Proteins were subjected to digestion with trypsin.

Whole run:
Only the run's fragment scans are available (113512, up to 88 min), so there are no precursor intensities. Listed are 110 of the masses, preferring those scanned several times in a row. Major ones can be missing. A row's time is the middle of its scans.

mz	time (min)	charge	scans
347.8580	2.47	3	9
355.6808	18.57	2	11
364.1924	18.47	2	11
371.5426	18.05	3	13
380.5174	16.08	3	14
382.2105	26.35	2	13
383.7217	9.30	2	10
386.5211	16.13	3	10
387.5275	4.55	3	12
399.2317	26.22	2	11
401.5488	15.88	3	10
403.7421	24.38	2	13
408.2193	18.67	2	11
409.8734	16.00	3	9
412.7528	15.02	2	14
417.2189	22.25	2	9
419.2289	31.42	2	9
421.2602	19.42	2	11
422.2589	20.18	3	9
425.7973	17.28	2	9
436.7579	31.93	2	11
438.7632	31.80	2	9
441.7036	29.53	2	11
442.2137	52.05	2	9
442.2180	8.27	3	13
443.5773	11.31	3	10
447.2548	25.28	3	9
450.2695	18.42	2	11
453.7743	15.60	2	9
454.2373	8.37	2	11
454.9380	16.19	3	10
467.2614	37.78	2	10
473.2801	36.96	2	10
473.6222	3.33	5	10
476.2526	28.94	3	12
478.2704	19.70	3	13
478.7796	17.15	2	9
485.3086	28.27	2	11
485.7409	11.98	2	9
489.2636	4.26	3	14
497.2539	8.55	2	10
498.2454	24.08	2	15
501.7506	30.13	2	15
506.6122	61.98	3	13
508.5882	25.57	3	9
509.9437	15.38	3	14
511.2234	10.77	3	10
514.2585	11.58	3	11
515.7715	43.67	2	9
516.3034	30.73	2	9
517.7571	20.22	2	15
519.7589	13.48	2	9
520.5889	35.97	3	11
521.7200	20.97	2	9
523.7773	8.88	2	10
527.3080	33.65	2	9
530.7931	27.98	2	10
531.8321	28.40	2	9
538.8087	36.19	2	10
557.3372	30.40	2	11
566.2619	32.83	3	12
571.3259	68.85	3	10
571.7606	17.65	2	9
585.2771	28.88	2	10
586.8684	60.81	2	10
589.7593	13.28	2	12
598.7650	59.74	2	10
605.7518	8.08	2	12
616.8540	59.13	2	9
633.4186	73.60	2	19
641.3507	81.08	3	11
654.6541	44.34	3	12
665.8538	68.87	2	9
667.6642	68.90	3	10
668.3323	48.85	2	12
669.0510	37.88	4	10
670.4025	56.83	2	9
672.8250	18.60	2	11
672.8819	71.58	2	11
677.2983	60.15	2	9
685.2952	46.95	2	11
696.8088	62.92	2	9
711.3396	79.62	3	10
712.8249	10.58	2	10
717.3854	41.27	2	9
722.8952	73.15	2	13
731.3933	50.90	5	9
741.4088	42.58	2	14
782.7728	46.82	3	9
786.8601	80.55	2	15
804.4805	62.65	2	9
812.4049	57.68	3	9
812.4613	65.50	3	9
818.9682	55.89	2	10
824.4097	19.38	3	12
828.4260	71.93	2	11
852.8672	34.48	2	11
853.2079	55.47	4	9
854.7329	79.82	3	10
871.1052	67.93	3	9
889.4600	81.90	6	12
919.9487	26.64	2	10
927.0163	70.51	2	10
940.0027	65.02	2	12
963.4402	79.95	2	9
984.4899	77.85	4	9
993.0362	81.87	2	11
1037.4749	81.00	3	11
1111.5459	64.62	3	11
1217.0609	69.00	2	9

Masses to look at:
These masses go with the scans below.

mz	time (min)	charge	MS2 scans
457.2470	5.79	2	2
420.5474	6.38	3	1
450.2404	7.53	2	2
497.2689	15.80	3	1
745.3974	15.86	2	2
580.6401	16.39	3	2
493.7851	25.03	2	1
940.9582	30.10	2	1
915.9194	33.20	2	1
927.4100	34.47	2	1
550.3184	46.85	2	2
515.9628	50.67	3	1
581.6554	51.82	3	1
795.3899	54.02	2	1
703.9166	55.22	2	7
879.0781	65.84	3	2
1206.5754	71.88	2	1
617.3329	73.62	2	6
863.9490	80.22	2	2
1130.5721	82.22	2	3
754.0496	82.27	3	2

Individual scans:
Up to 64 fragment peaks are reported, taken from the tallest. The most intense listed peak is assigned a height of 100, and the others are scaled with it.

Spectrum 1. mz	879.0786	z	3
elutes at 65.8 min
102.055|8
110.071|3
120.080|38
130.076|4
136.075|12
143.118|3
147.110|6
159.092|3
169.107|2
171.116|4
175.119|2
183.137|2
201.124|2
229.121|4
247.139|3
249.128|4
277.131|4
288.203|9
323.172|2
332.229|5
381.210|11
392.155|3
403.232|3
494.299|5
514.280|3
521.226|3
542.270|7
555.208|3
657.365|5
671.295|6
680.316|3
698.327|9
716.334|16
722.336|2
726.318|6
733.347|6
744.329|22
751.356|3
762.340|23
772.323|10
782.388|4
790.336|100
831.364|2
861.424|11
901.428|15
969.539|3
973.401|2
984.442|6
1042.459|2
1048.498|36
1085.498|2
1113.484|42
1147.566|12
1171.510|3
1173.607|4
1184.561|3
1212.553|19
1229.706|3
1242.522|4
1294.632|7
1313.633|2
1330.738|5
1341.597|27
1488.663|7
Peptide call: VAAYHPETDEVEFVFDEYLYAK (prob. 0.99)
Assigned peaks: 1113.484 (b10), 120.080 (F immonium), 1048.498 (y8), 1341.597 (b12), 1212.553 (b11), 901.428 (y7), 136.075 (Y immonium), 1147.566 (y9), 381.210 (y3), 102.055 (E immonium), 542.270 (b5), 1488.663 (b13), 1294.632 (y10), 671.295 (b12^2), 147.110 (y1), 984.442 (b9), 494.299 (y4), 657.365 (y5), 171.116 (b2), 110.071 (H immonium), 514.280 (a5), 143.118 (a2), 1184.561 (a11), 555.208 (int FDEY), 521.226 (int DEYL), 201.124 (y2-NH3)

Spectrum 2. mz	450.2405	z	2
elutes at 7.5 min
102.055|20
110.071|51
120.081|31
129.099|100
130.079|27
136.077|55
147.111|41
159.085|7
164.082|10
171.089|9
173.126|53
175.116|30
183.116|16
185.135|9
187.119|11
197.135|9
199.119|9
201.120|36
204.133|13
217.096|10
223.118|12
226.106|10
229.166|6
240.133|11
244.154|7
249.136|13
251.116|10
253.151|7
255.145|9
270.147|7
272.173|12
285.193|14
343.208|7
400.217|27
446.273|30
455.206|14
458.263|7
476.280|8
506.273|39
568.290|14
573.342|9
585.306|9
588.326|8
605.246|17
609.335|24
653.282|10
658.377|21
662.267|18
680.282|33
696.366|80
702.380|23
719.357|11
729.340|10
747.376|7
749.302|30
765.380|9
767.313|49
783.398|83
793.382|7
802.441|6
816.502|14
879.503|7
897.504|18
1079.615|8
Peptide call: (+26.02)-HYGALQGK (prob. 0.70)
Assigned peaks: 136.077 (Y immonium), 110.071 (H immonium), 147.111 (y1), 568.290 (b5), 455.206 (b4), 204.133 (y2), 164.082 (b1), 573.342 (y6)

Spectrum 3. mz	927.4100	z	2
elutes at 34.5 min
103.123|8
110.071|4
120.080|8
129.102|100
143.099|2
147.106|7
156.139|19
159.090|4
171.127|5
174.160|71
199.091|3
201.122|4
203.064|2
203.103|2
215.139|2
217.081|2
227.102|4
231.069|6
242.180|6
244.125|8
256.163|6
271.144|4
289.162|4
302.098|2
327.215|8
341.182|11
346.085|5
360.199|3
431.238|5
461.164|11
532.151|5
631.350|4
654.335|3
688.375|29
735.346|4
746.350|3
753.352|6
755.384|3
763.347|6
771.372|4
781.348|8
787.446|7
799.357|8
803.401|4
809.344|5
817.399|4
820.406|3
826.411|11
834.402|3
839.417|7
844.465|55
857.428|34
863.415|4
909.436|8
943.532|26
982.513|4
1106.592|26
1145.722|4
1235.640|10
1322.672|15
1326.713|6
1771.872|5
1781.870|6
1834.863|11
Peptide call: DDDDASEYVGVGSIAAGGR (prob. 0.99)
Assigned peaks: 844.465 (y10), 688.375 (y8), 943.532 (y11), 1106.592 (y12), 1322.672 (y14), 1235.640 (y13), 787.446 (y9), 431.238 (y5), 532.151 (b5), 346.085 (b3), 289.162 (y3), 631.350 (y7), 360.199 (y4), 746.350 (y16-NH3^2), 302.098 (int DDA), 203.064 (a2)

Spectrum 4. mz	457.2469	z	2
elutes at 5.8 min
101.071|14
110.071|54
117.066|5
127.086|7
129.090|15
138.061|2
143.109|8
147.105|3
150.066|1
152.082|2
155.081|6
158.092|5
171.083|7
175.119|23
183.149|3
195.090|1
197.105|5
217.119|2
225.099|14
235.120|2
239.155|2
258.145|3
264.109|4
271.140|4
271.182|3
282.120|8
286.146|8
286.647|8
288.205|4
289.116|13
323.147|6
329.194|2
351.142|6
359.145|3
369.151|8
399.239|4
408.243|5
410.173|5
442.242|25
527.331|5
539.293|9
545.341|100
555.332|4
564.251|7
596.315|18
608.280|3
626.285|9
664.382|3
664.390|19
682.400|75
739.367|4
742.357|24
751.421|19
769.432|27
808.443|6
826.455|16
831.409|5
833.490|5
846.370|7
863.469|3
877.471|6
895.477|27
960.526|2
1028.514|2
Peptide call: SGSHSGLIR (prob. 0.99)
Assigned peaks: 545.341 (y5), 682.400 (y6), 110.071 (H immonium), 769.432 (y7), 175.119 (y1), 664.390 (y6-H2O), 751.421 (y7-H2O), 826.455 (y8), 225.099 (int SH), 626.285 (b7), 369.151 (b4), 282.120 (int GSH), 351.142 (b4-H2O), 808.443 (y8-H2O), 197.105 (int SH-CO), 158.092 (y1-NH3), 117.066 (a2), 527.331 (y5-H2O), 739.367 (b8), 264.109 (int GSH-H2O), 288.205 (y2), 608.280 (b7-H2O), 258.145 (int SGL)

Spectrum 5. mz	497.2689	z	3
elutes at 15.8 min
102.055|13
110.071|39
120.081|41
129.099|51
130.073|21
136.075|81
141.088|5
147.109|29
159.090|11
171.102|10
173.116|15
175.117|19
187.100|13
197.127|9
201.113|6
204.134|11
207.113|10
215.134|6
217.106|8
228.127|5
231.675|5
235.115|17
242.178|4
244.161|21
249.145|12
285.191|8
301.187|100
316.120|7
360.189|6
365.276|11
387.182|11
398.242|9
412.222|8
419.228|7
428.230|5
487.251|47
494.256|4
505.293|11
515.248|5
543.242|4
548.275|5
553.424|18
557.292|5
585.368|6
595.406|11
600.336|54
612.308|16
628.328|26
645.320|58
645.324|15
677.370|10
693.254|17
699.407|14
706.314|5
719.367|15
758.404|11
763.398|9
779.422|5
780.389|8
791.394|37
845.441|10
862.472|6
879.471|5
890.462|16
Peptide call: LKADEAYVIGEPGK (prob. 0.99)
Assigned peaks: 301.187 (y3), 136.075 (Y immonium), 600.336 (y6), 487.251 (y5), 791.394 (b7), 628.328 (b6), 890.462 (b8), 699.407 (y7), 102.055 (E immonium), 204.134 (y2), 845.441 (y8-NH3), 763.398 (a7), 412.222 (y4-H2O), 862.472 (y8), 557.292 (b5)

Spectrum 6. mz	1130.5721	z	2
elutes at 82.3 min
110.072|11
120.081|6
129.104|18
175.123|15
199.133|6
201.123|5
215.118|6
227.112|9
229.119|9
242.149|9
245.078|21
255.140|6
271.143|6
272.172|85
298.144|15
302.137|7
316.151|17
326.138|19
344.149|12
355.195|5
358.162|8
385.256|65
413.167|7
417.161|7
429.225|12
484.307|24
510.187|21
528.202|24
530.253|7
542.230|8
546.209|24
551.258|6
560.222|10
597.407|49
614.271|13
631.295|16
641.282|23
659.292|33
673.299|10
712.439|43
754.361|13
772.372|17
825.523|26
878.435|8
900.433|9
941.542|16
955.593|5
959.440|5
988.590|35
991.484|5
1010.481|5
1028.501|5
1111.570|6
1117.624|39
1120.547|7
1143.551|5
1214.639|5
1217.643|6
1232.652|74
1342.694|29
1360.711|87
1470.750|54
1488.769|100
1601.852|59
Peptide call: EDVSDLLQQDEYIDLVIPR (prob. 0.99)
Assigned peaks: 1488.769 (y12), 1360.711 (y11), 272.172 (y2), 1232.652 (y10), 385.256 (y3), 1601.852 (y13), 1470.750 (y12-H2O), 597.407 (y5), 712.439 (y6), 1117.624 (y9), 988.590 (y8), 659.292 (b6), 1342.694 (y11-H2O), 825.523 (y7), 528.202 (b5-H2O), 546.209 (b5), 641.282 (b6-H2O), 245.078 (b2), 326.138 (b3-H2O), 316.151 (a3), 772.372 (b7), 631.295 (a6), 754.361 (b7-H2O), 344.149 (b3), 242.149 (int LQ), 900.433 (b8), 229.119 (int DL), 413.167 (b4-H2O), 417.161 (int DVSD), 302.137 (int DVS), 1028.501 (b9), 1214.639 (y10-H2O), 1010.481 (b9-H2O), 201.123 (int DL-CO)

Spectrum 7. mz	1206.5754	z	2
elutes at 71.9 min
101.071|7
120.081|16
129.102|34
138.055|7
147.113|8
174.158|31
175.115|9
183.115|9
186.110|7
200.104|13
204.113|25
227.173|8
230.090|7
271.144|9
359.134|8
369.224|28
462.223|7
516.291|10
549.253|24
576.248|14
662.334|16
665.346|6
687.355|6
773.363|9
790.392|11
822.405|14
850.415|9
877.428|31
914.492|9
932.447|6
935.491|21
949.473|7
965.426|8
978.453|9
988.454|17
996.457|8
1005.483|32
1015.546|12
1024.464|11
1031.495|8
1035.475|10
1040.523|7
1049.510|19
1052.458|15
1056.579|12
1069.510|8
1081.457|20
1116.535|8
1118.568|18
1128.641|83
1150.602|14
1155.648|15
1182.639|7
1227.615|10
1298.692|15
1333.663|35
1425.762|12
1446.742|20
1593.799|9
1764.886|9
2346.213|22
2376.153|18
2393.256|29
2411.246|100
Peptide call: FDQNAAGNFLSQIQSQLSEEGK picked at isotope +1 (prob. 0.98)
Assigned peaks: 1333.663 (y12), 129.102 (y1-H2O), 1005.483 (y9), 877.428 (y8), 549.253 (y5), 1446.742 (y13), 1118.568 (y10), 988.454 (y9-NH3), 120.081 (F immonium), 662.334 (y6), 576.248 (b5), 200.104 (int AAG), 790.392 (y7), 773.363 (y7-NH3), 1764.886 (y16), 1593.799 (y14), 965.426 (b9), 147.113 (y1), 101.071 (Q immonium), 462.223 (y4)

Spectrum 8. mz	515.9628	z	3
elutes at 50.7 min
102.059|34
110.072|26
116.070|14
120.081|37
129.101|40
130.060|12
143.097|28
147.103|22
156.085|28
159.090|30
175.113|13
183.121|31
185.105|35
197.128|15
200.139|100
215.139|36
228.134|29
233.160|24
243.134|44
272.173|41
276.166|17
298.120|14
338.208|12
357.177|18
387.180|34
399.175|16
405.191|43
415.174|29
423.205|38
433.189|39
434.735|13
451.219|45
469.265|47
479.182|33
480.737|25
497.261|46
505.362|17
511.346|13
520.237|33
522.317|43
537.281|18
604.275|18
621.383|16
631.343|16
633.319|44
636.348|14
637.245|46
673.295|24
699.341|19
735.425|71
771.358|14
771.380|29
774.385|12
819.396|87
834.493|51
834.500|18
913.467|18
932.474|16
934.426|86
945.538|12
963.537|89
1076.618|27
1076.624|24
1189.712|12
Peptide call: NLELLEVNVHLPR (prob. 0.99)
Assigned peaks: 200.139 (a2), 963.537 (y8), 735.425 (y6), 834.493 (y7), 522.317 (y4), 272.173 (y2), 228.134 (b2), 110.072 (H immonium), 1076.624 (y9), 357.177 (b3), 621.383 (y5), 945.538 (y8-H2O), 1189.712 (y10)

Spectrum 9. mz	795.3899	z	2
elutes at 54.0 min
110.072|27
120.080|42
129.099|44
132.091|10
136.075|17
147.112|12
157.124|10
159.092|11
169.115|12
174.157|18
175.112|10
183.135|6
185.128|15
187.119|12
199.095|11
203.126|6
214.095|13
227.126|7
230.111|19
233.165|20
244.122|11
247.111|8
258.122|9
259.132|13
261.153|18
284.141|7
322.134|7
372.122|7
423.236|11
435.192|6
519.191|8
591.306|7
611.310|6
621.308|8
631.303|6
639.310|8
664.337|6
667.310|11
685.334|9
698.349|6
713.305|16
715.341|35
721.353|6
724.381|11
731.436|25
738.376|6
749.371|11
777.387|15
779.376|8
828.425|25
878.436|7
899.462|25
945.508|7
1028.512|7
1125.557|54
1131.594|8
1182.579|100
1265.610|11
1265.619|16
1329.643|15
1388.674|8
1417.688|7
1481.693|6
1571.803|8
Peptide call: IFM(+15.99)GPEAIYETFR (prob. 0.99)
Assigned peaks: 1182.579 (y10), 1125.557 (y9), 120.080 (F immonium), 715.341 (y5), 828.425 (y6), 899.462 (y7), 233.165 (a2), 136.075 (Y immonium), 1265.619 (y11-CH4SO), 423.236 (y3), 1028.512 (y8), 698.349 (b7-CH4SO)

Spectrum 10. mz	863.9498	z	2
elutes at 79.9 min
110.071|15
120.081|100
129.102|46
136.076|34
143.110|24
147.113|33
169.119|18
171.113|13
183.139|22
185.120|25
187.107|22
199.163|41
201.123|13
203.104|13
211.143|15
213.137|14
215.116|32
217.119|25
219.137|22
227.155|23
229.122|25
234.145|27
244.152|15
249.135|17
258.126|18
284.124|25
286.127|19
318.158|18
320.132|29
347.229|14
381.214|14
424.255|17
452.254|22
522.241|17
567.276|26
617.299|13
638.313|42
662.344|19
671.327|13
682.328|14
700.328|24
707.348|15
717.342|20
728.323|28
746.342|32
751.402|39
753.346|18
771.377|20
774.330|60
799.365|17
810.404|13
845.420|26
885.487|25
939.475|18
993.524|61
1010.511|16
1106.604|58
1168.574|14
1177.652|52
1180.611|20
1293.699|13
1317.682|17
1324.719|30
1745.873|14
Peptide call: VDSTFALELLADAYAK (prob. 0.99)
Assigned peaks: 120.081 (F immonium), 993.524 (y9), 1106.604 (y10), 1177.652 (y11), 129.102 (y1-H2O), 638.313 (y6), 751.402 (y7), 136.076 (Y immonium), 147.113 (y1), 1324.719 (y12), 567.276 (y5), 845.420 (b8-H2O), 284.124 (b3-H2O), 452.254 (y4), 187.107 (a2), 381.214 (y3), 201.123 (y2-NH3)

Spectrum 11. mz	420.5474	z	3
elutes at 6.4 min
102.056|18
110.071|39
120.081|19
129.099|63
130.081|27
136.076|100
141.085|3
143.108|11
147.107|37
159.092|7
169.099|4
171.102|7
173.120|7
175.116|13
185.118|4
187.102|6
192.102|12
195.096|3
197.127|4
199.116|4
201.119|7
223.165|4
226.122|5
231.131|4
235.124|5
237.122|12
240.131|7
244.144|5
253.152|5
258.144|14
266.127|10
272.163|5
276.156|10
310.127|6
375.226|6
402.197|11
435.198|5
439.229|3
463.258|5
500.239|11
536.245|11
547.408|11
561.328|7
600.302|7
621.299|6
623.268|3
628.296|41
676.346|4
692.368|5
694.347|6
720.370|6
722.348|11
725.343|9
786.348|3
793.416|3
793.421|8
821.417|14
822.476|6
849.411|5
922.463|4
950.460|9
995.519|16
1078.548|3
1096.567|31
Peptide call: YTYRN(+0.98)SVVEK (prob. 0.98)
Assigned peaks: 136.076 (Y immonium), 1096.567 (y9), 102.056 (E immonium), 995.519 (y8), 258.144 (y2-H2O), 237.122 (a2), 536.245 (int TYRN(+0.98)), 276.156 (y2), 561.328 (y5), 375.226 (y3), 272.163 (y5-H2O^2), 435.198 (int YRN(+0.98)), 676.346 (y6), 1078.548 (y9-H2O), 786.348 (b6)

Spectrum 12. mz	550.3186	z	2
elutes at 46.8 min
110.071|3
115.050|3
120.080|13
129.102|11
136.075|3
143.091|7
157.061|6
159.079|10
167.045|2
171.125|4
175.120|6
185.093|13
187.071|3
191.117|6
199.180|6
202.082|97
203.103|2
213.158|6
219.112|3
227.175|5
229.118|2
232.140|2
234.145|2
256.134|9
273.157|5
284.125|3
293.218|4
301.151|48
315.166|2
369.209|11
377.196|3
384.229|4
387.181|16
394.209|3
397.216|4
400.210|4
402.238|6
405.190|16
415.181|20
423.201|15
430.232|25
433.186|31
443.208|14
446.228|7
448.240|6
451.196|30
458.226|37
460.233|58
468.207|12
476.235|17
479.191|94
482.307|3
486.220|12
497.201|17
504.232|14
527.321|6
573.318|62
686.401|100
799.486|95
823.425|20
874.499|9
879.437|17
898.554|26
Peptide call: SNVLLLPMGR (prob. 0.99)
Assigned peaks: 686.401 (y6), 202.082 (b2), 799.486 (y7), 573.318 (y5), 460.233 (y4), 301.151 (b3), 898.554 (y8), 443.208 (y4-NH3), 213.158 (int VL), 175.120 (y1), 527.321 (b5), 199.180 (int LL-CO), 227.175 (int LL), 273.157 (a3), 284.125 (b3-NH3), 232.140 (y2)

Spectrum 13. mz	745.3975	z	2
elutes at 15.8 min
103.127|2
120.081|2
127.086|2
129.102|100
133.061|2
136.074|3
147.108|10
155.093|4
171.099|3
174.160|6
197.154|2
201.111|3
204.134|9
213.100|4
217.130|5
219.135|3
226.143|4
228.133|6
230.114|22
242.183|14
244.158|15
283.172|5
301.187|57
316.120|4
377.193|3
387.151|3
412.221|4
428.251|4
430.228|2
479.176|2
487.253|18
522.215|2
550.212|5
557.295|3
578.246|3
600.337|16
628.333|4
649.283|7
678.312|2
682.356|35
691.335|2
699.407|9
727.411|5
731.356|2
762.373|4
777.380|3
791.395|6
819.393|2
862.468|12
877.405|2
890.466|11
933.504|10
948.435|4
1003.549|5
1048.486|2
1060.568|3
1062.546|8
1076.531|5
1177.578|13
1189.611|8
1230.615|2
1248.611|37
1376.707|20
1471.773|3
Same neutral mass as scan 5, at another charge and at about the same time. The peaks in common include that scan's b7, b8, y2, y3, y5, y6, y7 and y8.
Peptide call: LKADEAYVIGEPGK (prob. 0.99)
Assigned peaks: 129.102 (y1-H2O), 301.187 (y3), 1248.611 (y12), 1376.707 (y13), 487.253 (y5), 600.337 (y6), 242.183 (b2), 1177.578 (y11), 862.468 (y8), 890.466 (b8), 933.504 (y9), 699.407 (y7), 204.134 (y2), 1189.611 (b11), 1062.546 (y10), 791.395 (b7), 1003.549 (b9), 428.251 (b4), 412.221 (y4-H2O), 628.333 (b6), 387.151 (int ADEA), 557.295 (b5), 136.074 (Y immonium), 1060.568 (b10), 479.176 (int DEAY), 430.228 (y4)

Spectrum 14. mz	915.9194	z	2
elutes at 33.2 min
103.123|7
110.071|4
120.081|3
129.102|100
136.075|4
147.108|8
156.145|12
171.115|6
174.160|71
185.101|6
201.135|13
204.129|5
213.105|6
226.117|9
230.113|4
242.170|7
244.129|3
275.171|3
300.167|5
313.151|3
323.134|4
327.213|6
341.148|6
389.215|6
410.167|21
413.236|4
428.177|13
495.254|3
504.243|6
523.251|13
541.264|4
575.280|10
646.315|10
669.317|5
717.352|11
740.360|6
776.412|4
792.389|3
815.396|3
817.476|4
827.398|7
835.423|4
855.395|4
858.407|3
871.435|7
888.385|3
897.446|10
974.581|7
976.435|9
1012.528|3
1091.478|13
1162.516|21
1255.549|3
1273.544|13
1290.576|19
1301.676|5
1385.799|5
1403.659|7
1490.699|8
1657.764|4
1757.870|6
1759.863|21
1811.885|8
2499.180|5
Peptide call: DPQSIQADMQAAADNAGK (prob. 0.99)
Assigned peaks: 129.102 (y1-H2O), 410.167 (b4-H2O), 1162.516 (y12), 1290.576 (y13), 1091.478 (y11), 1273.544 (y13-NH3), 428.177 (b4), 523.251 (b5-H2O), 717.352 (y8), 646.315 (y7), 575.280 (y6), 1490.699 (y15), 1403.659 (y14), 827.398 (y9-H2O), 504.243 (y5), 389.215 (y4), 740.360 (b7), 341.148 (b3), 669.317 (b6), 541.264 (b5), 855.395 (b8), 323.134 (b3-H2O), 858.407 (y17^2), 313.151 (a3), 275.171 (y3)

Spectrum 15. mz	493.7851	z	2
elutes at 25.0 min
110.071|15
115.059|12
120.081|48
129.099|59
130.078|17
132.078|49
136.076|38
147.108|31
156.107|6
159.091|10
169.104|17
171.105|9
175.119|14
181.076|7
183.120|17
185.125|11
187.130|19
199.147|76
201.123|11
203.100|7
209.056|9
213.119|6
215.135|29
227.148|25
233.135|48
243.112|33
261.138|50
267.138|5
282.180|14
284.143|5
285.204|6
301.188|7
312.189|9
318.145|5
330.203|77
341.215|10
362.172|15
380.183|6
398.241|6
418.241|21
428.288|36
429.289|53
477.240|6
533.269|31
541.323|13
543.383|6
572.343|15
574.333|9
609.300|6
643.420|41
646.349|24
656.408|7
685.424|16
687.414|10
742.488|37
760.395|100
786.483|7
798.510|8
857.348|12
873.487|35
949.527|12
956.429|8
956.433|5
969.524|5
Peptide call: ILNIDSVGR (prob. 0.90)
Assigned peaks: 760.395 (y7), 873.487 (y8), 533.269 (y5), 646.349 (y6), 418.241 (y4), 175.119 (y1), 341.215 (b3), 267.138 (y5^2)

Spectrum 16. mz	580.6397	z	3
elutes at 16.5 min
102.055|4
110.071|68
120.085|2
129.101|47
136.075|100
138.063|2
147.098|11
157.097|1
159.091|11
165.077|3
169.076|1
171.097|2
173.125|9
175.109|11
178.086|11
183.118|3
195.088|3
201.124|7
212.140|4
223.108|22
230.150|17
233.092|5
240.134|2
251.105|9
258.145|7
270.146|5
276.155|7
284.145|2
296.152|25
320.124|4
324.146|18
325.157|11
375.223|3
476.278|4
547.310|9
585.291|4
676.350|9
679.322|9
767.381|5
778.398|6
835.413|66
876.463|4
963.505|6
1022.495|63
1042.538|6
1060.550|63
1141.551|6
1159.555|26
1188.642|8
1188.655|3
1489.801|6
Peptide call: YSSLTKPSSLEATVEK (prob. 0.99)
Assigned peaks: 136.075 (Y immonium), 1060.550 (y10), 129.101 (y1-H2O), 223.108 (a2), 251.105 (b2), 676.350 (y6), 547.310 (y5), 1188.642 (y11), 258.145 (y2-H2O), 276.155 (y2), 963.505 (y9), 1042.538 (y10-H2O), 1489.801 (y14), 233.092 (b2-H2O), 476.278 (y4), 102.055 (E immonium), 320.124 (b3-H2O), 585.291 (int PSSLEA), 876.463 (y8), 375.223 (y3)

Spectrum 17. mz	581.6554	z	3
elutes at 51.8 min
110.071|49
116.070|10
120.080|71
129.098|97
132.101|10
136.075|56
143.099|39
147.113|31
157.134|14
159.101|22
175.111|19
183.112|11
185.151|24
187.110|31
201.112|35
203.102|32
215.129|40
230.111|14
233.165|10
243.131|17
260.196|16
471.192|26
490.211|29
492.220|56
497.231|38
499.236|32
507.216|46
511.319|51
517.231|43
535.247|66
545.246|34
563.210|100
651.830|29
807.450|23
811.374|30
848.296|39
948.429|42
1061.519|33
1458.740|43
Peptide call: LGLGVAGILHSYDGELK picked at isotope +1 (prob. 0.99)
Assigned peaks: 136.075 (Y immonium), 511.319 (b6), 110.071 (H immonium), 1458.740 (y14), 948.429 (y8), 1061.519 (y9), 147.113 (y1), 811.374 (y7), 651.830 (y12^2), 260.196 (y2)

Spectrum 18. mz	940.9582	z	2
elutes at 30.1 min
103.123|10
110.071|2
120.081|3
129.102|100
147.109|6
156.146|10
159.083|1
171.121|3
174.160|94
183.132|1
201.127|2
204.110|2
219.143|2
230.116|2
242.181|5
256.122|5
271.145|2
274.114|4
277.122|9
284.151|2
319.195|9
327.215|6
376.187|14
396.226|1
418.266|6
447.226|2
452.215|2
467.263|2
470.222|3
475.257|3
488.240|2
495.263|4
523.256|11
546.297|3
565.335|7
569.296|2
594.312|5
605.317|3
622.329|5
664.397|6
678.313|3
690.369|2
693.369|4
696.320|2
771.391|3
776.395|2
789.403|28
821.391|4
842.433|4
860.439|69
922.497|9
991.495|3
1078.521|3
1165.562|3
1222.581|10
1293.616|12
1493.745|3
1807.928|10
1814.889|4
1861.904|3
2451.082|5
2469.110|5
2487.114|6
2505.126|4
Peptide call: DASITVAGSSGLSESEIEK picked at isotope +1 (prob. 0.90)
Assigned peaks: 129.102 (y1-H2O), 1293.616 (y13), 1222.581 (y12), 821.391 (y7), 1493.745 (y15), 1078.521 (y10), 1165.562 (y11), 991.495 (y9), 470.222 (b5-H2O), 605.317 (y5), 569.296 (b6-H2O), 488.240 (b5)

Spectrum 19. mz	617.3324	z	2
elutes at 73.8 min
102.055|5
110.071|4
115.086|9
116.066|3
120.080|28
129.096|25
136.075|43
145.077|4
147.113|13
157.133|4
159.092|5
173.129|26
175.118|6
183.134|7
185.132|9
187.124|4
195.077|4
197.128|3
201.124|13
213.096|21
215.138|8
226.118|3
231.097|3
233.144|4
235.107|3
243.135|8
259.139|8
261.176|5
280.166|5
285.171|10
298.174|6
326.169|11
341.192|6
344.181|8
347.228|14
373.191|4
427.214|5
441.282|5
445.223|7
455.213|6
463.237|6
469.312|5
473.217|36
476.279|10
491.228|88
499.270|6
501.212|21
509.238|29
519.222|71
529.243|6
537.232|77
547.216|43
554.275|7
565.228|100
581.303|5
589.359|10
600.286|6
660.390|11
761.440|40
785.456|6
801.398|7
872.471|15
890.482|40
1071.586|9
Peptide call: (+42.01)-TSLETALESLK (prob. 0.99)
Assigned peaks: 890.482 (y8), 761.440 (y7), 473.217 (b4), 872.471 (y8-H2O), 347.228 (y3), 147.113 (y1), 326.169 (b3-H2O), 660.390 (y6), 476.279 (y4), 589.359 (y5), 344.181 (b3), 455.213 (b4-H2O), 102.055 (E immonium), 231.097 (b2)

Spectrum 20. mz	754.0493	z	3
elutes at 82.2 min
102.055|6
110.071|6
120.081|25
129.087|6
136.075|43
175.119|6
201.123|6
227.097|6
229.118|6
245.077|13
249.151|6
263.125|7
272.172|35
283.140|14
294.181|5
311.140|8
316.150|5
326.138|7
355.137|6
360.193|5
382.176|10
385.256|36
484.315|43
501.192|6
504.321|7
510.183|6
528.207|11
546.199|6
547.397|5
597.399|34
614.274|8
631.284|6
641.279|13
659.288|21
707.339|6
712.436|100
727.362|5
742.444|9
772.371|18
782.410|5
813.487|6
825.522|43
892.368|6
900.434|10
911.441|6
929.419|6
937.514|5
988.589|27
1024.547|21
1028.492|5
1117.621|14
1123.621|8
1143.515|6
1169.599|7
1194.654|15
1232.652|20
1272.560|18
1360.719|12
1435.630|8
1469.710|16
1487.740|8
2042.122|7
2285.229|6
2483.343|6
Same neutral mass as scan 6, at another charge and at about the same time. Shared peaks include scan 6's y2, y3, y6, y7, y8, y9, y10 and y11.
Peptide call: EDVSDLLQQDEYIDLVIPR (prob. 0.99)
Assigned peaks: 712.436 (y6), 825.522 (y7), 136.075 (Y immonium), 385.256 (y3), 272.172 (y2), 988.589 (y8), 659.288 (b6), 1232.652 (y10), 772.371 (b7), 1272.560 (b11), 1117.621 (y9), 245.077 (b2), 641.279 (b6-H2O), 1360.719 (y11), 900.434 (b8), 1435.630 (b12), 326.138 (b3-H2O), 229.118 (int DL), 1143.515 (b10), 102.055 (a1), 501.192 (int QQDE), 175.119 (y1), 201.123 (int DL-CO), 546.199 (b5), 1028.492 (b9), 316.150 (a3)

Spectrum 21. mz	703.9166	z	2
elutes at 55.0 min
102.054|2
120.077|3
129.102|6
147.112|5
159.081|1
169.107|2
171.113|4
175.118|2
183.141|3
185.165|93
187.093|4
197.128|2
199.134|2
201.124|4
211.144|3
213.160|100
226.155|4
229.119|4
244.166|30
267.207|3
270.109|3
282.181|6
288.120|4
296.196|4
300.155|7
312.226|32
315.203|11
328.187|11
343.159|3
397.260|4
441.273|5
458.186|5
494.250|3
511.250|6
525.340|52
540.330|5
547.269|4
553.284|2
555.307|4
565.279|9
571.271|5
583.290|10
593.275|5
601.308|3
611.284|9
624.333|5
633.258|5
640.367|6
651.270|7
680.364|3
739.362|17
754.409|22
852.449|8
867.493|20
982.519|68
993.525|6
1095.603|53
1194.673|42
Peptide call: VIVIDINDPLAPK (prob. 0.99)
Assigned peaks: 213.160 (b2), 185.165 (a2), 982.519 (y9), 1095.603 (y10), 525.340 (y5), 1194.673 (y11), 312.226 (b3), 244.166 (y2), 754.409 (y7), 867.493 (y8), 328.187 (int VID), 315.203 (y3), 640.367 (y6), 282.181 (int PLA), 129.102 (y1-H2O), 458.186 (int DIND), 441.273 (int IVID), 147.112 (y1), 201.124 (int ID-CO), 226.155 (y2-H2O), 229.119 (int ID), 343.159 (int DIN), 211.144 (int PL)

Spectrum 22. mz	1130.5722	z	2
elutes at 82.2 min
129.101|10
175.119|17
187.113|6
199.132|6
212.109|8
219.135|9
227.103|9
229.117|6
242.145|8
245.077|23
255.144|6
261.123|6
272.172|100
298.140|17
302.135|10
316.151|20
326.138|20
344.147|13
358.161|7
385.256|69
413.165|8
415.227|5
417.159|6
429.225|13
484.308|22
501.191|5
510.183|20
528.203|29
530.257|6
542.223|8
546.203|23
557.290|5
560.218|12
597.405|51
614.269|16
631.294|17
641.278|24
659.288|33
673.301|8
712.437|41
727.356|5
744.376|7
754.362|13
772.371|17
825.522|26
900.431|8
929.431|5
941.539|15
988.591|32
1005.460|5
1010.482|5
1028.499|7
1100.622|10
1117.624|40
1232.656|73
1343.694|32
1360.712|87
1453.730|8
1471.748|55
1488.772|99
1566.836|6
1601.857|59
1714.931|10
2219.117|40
The same precursor as scan 6 and at about the same time. Shared peaks include scan 6's y6, y7, y8, y9, y10, y11, y12 and y13.
Peptide call: EDVSDLLQQDEYIDLVIPR (prob. 0.99)
Assigned peaks: 272.172 (y2), 1488.772 (y12), 1360.712 (y11), 1232.656 (y10), 385.256 (y3), 1601.857 (y13), 1471.748 (y12-NH3), 597.405 (y5), 712.437 (y6), 1117.624 (y9), 659.288 (b6), 988.591 (y8), 1343.694 (y11-NH3), 825.522 (y7), 641.278 (b6-H2O), 245.077 (b2), 546.203 (b5), 316.151 (a3), 326.138 (b3-H2O), 175.119 (y1), 772.371 (b7), 631.294 (a6), 344.147 (b3), 754.362 (b7-H2O), 1714.931 (y14), 302.135 (int DVS), 413.165 (b4-H2O), 900.431 (b8), 744.376 (a7), 1028.499 (b9), 229.117 (int DL), 255.144 (y2-NH3), 1010.482 (b9-H2O)

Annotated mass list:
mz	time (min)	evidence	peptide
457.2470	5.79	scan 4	SGSHSGLIR
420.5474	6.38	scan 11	YTYRN(+0.98)SVVEK
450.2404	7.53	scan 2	(+26.02)-HYGALQGK (uncertain)
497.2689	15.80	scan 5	LKADEAYVIGEPGK
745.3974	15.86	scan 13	LKADEAYVIGEPGK
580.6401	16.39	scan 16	YSSLTKPSSLEATVEK
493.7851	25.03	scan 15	ILNIDSVGR
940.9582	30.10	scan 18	DASITVAGSSGLSESEIEK picked at isotope +1
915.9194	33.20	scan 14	DPQSIQADMQAAADNAGK
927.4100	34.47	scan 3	DDDDASEYVGVGSIAAGGR
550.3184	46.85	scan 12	SNVLLLPMGR
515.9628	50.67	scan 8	NLELLEVNVHLPR
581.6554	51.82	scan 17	LGLGVAGILHSYDGELK picked at isotope +1
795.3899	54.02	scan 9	IFM(+15.99)GPEAIYETFR
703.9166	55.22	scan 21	VIVIDINDPLAPK
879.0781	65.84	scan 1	VAAYHPETDEVEFVFDEYLYAK
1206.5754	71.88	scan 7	FDQNAAGNFLSQIQSQLSEEGK picked at isotope +1
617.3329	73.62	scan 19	(+42.01)-TSLETALESLK
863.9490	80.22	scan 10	VDSTFALELLADAYAK
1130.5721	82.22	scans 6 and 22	EDVSDLLQQDEYIDLVIPR
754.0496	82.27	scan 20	EDVSDLLQQDEYIDLVIPR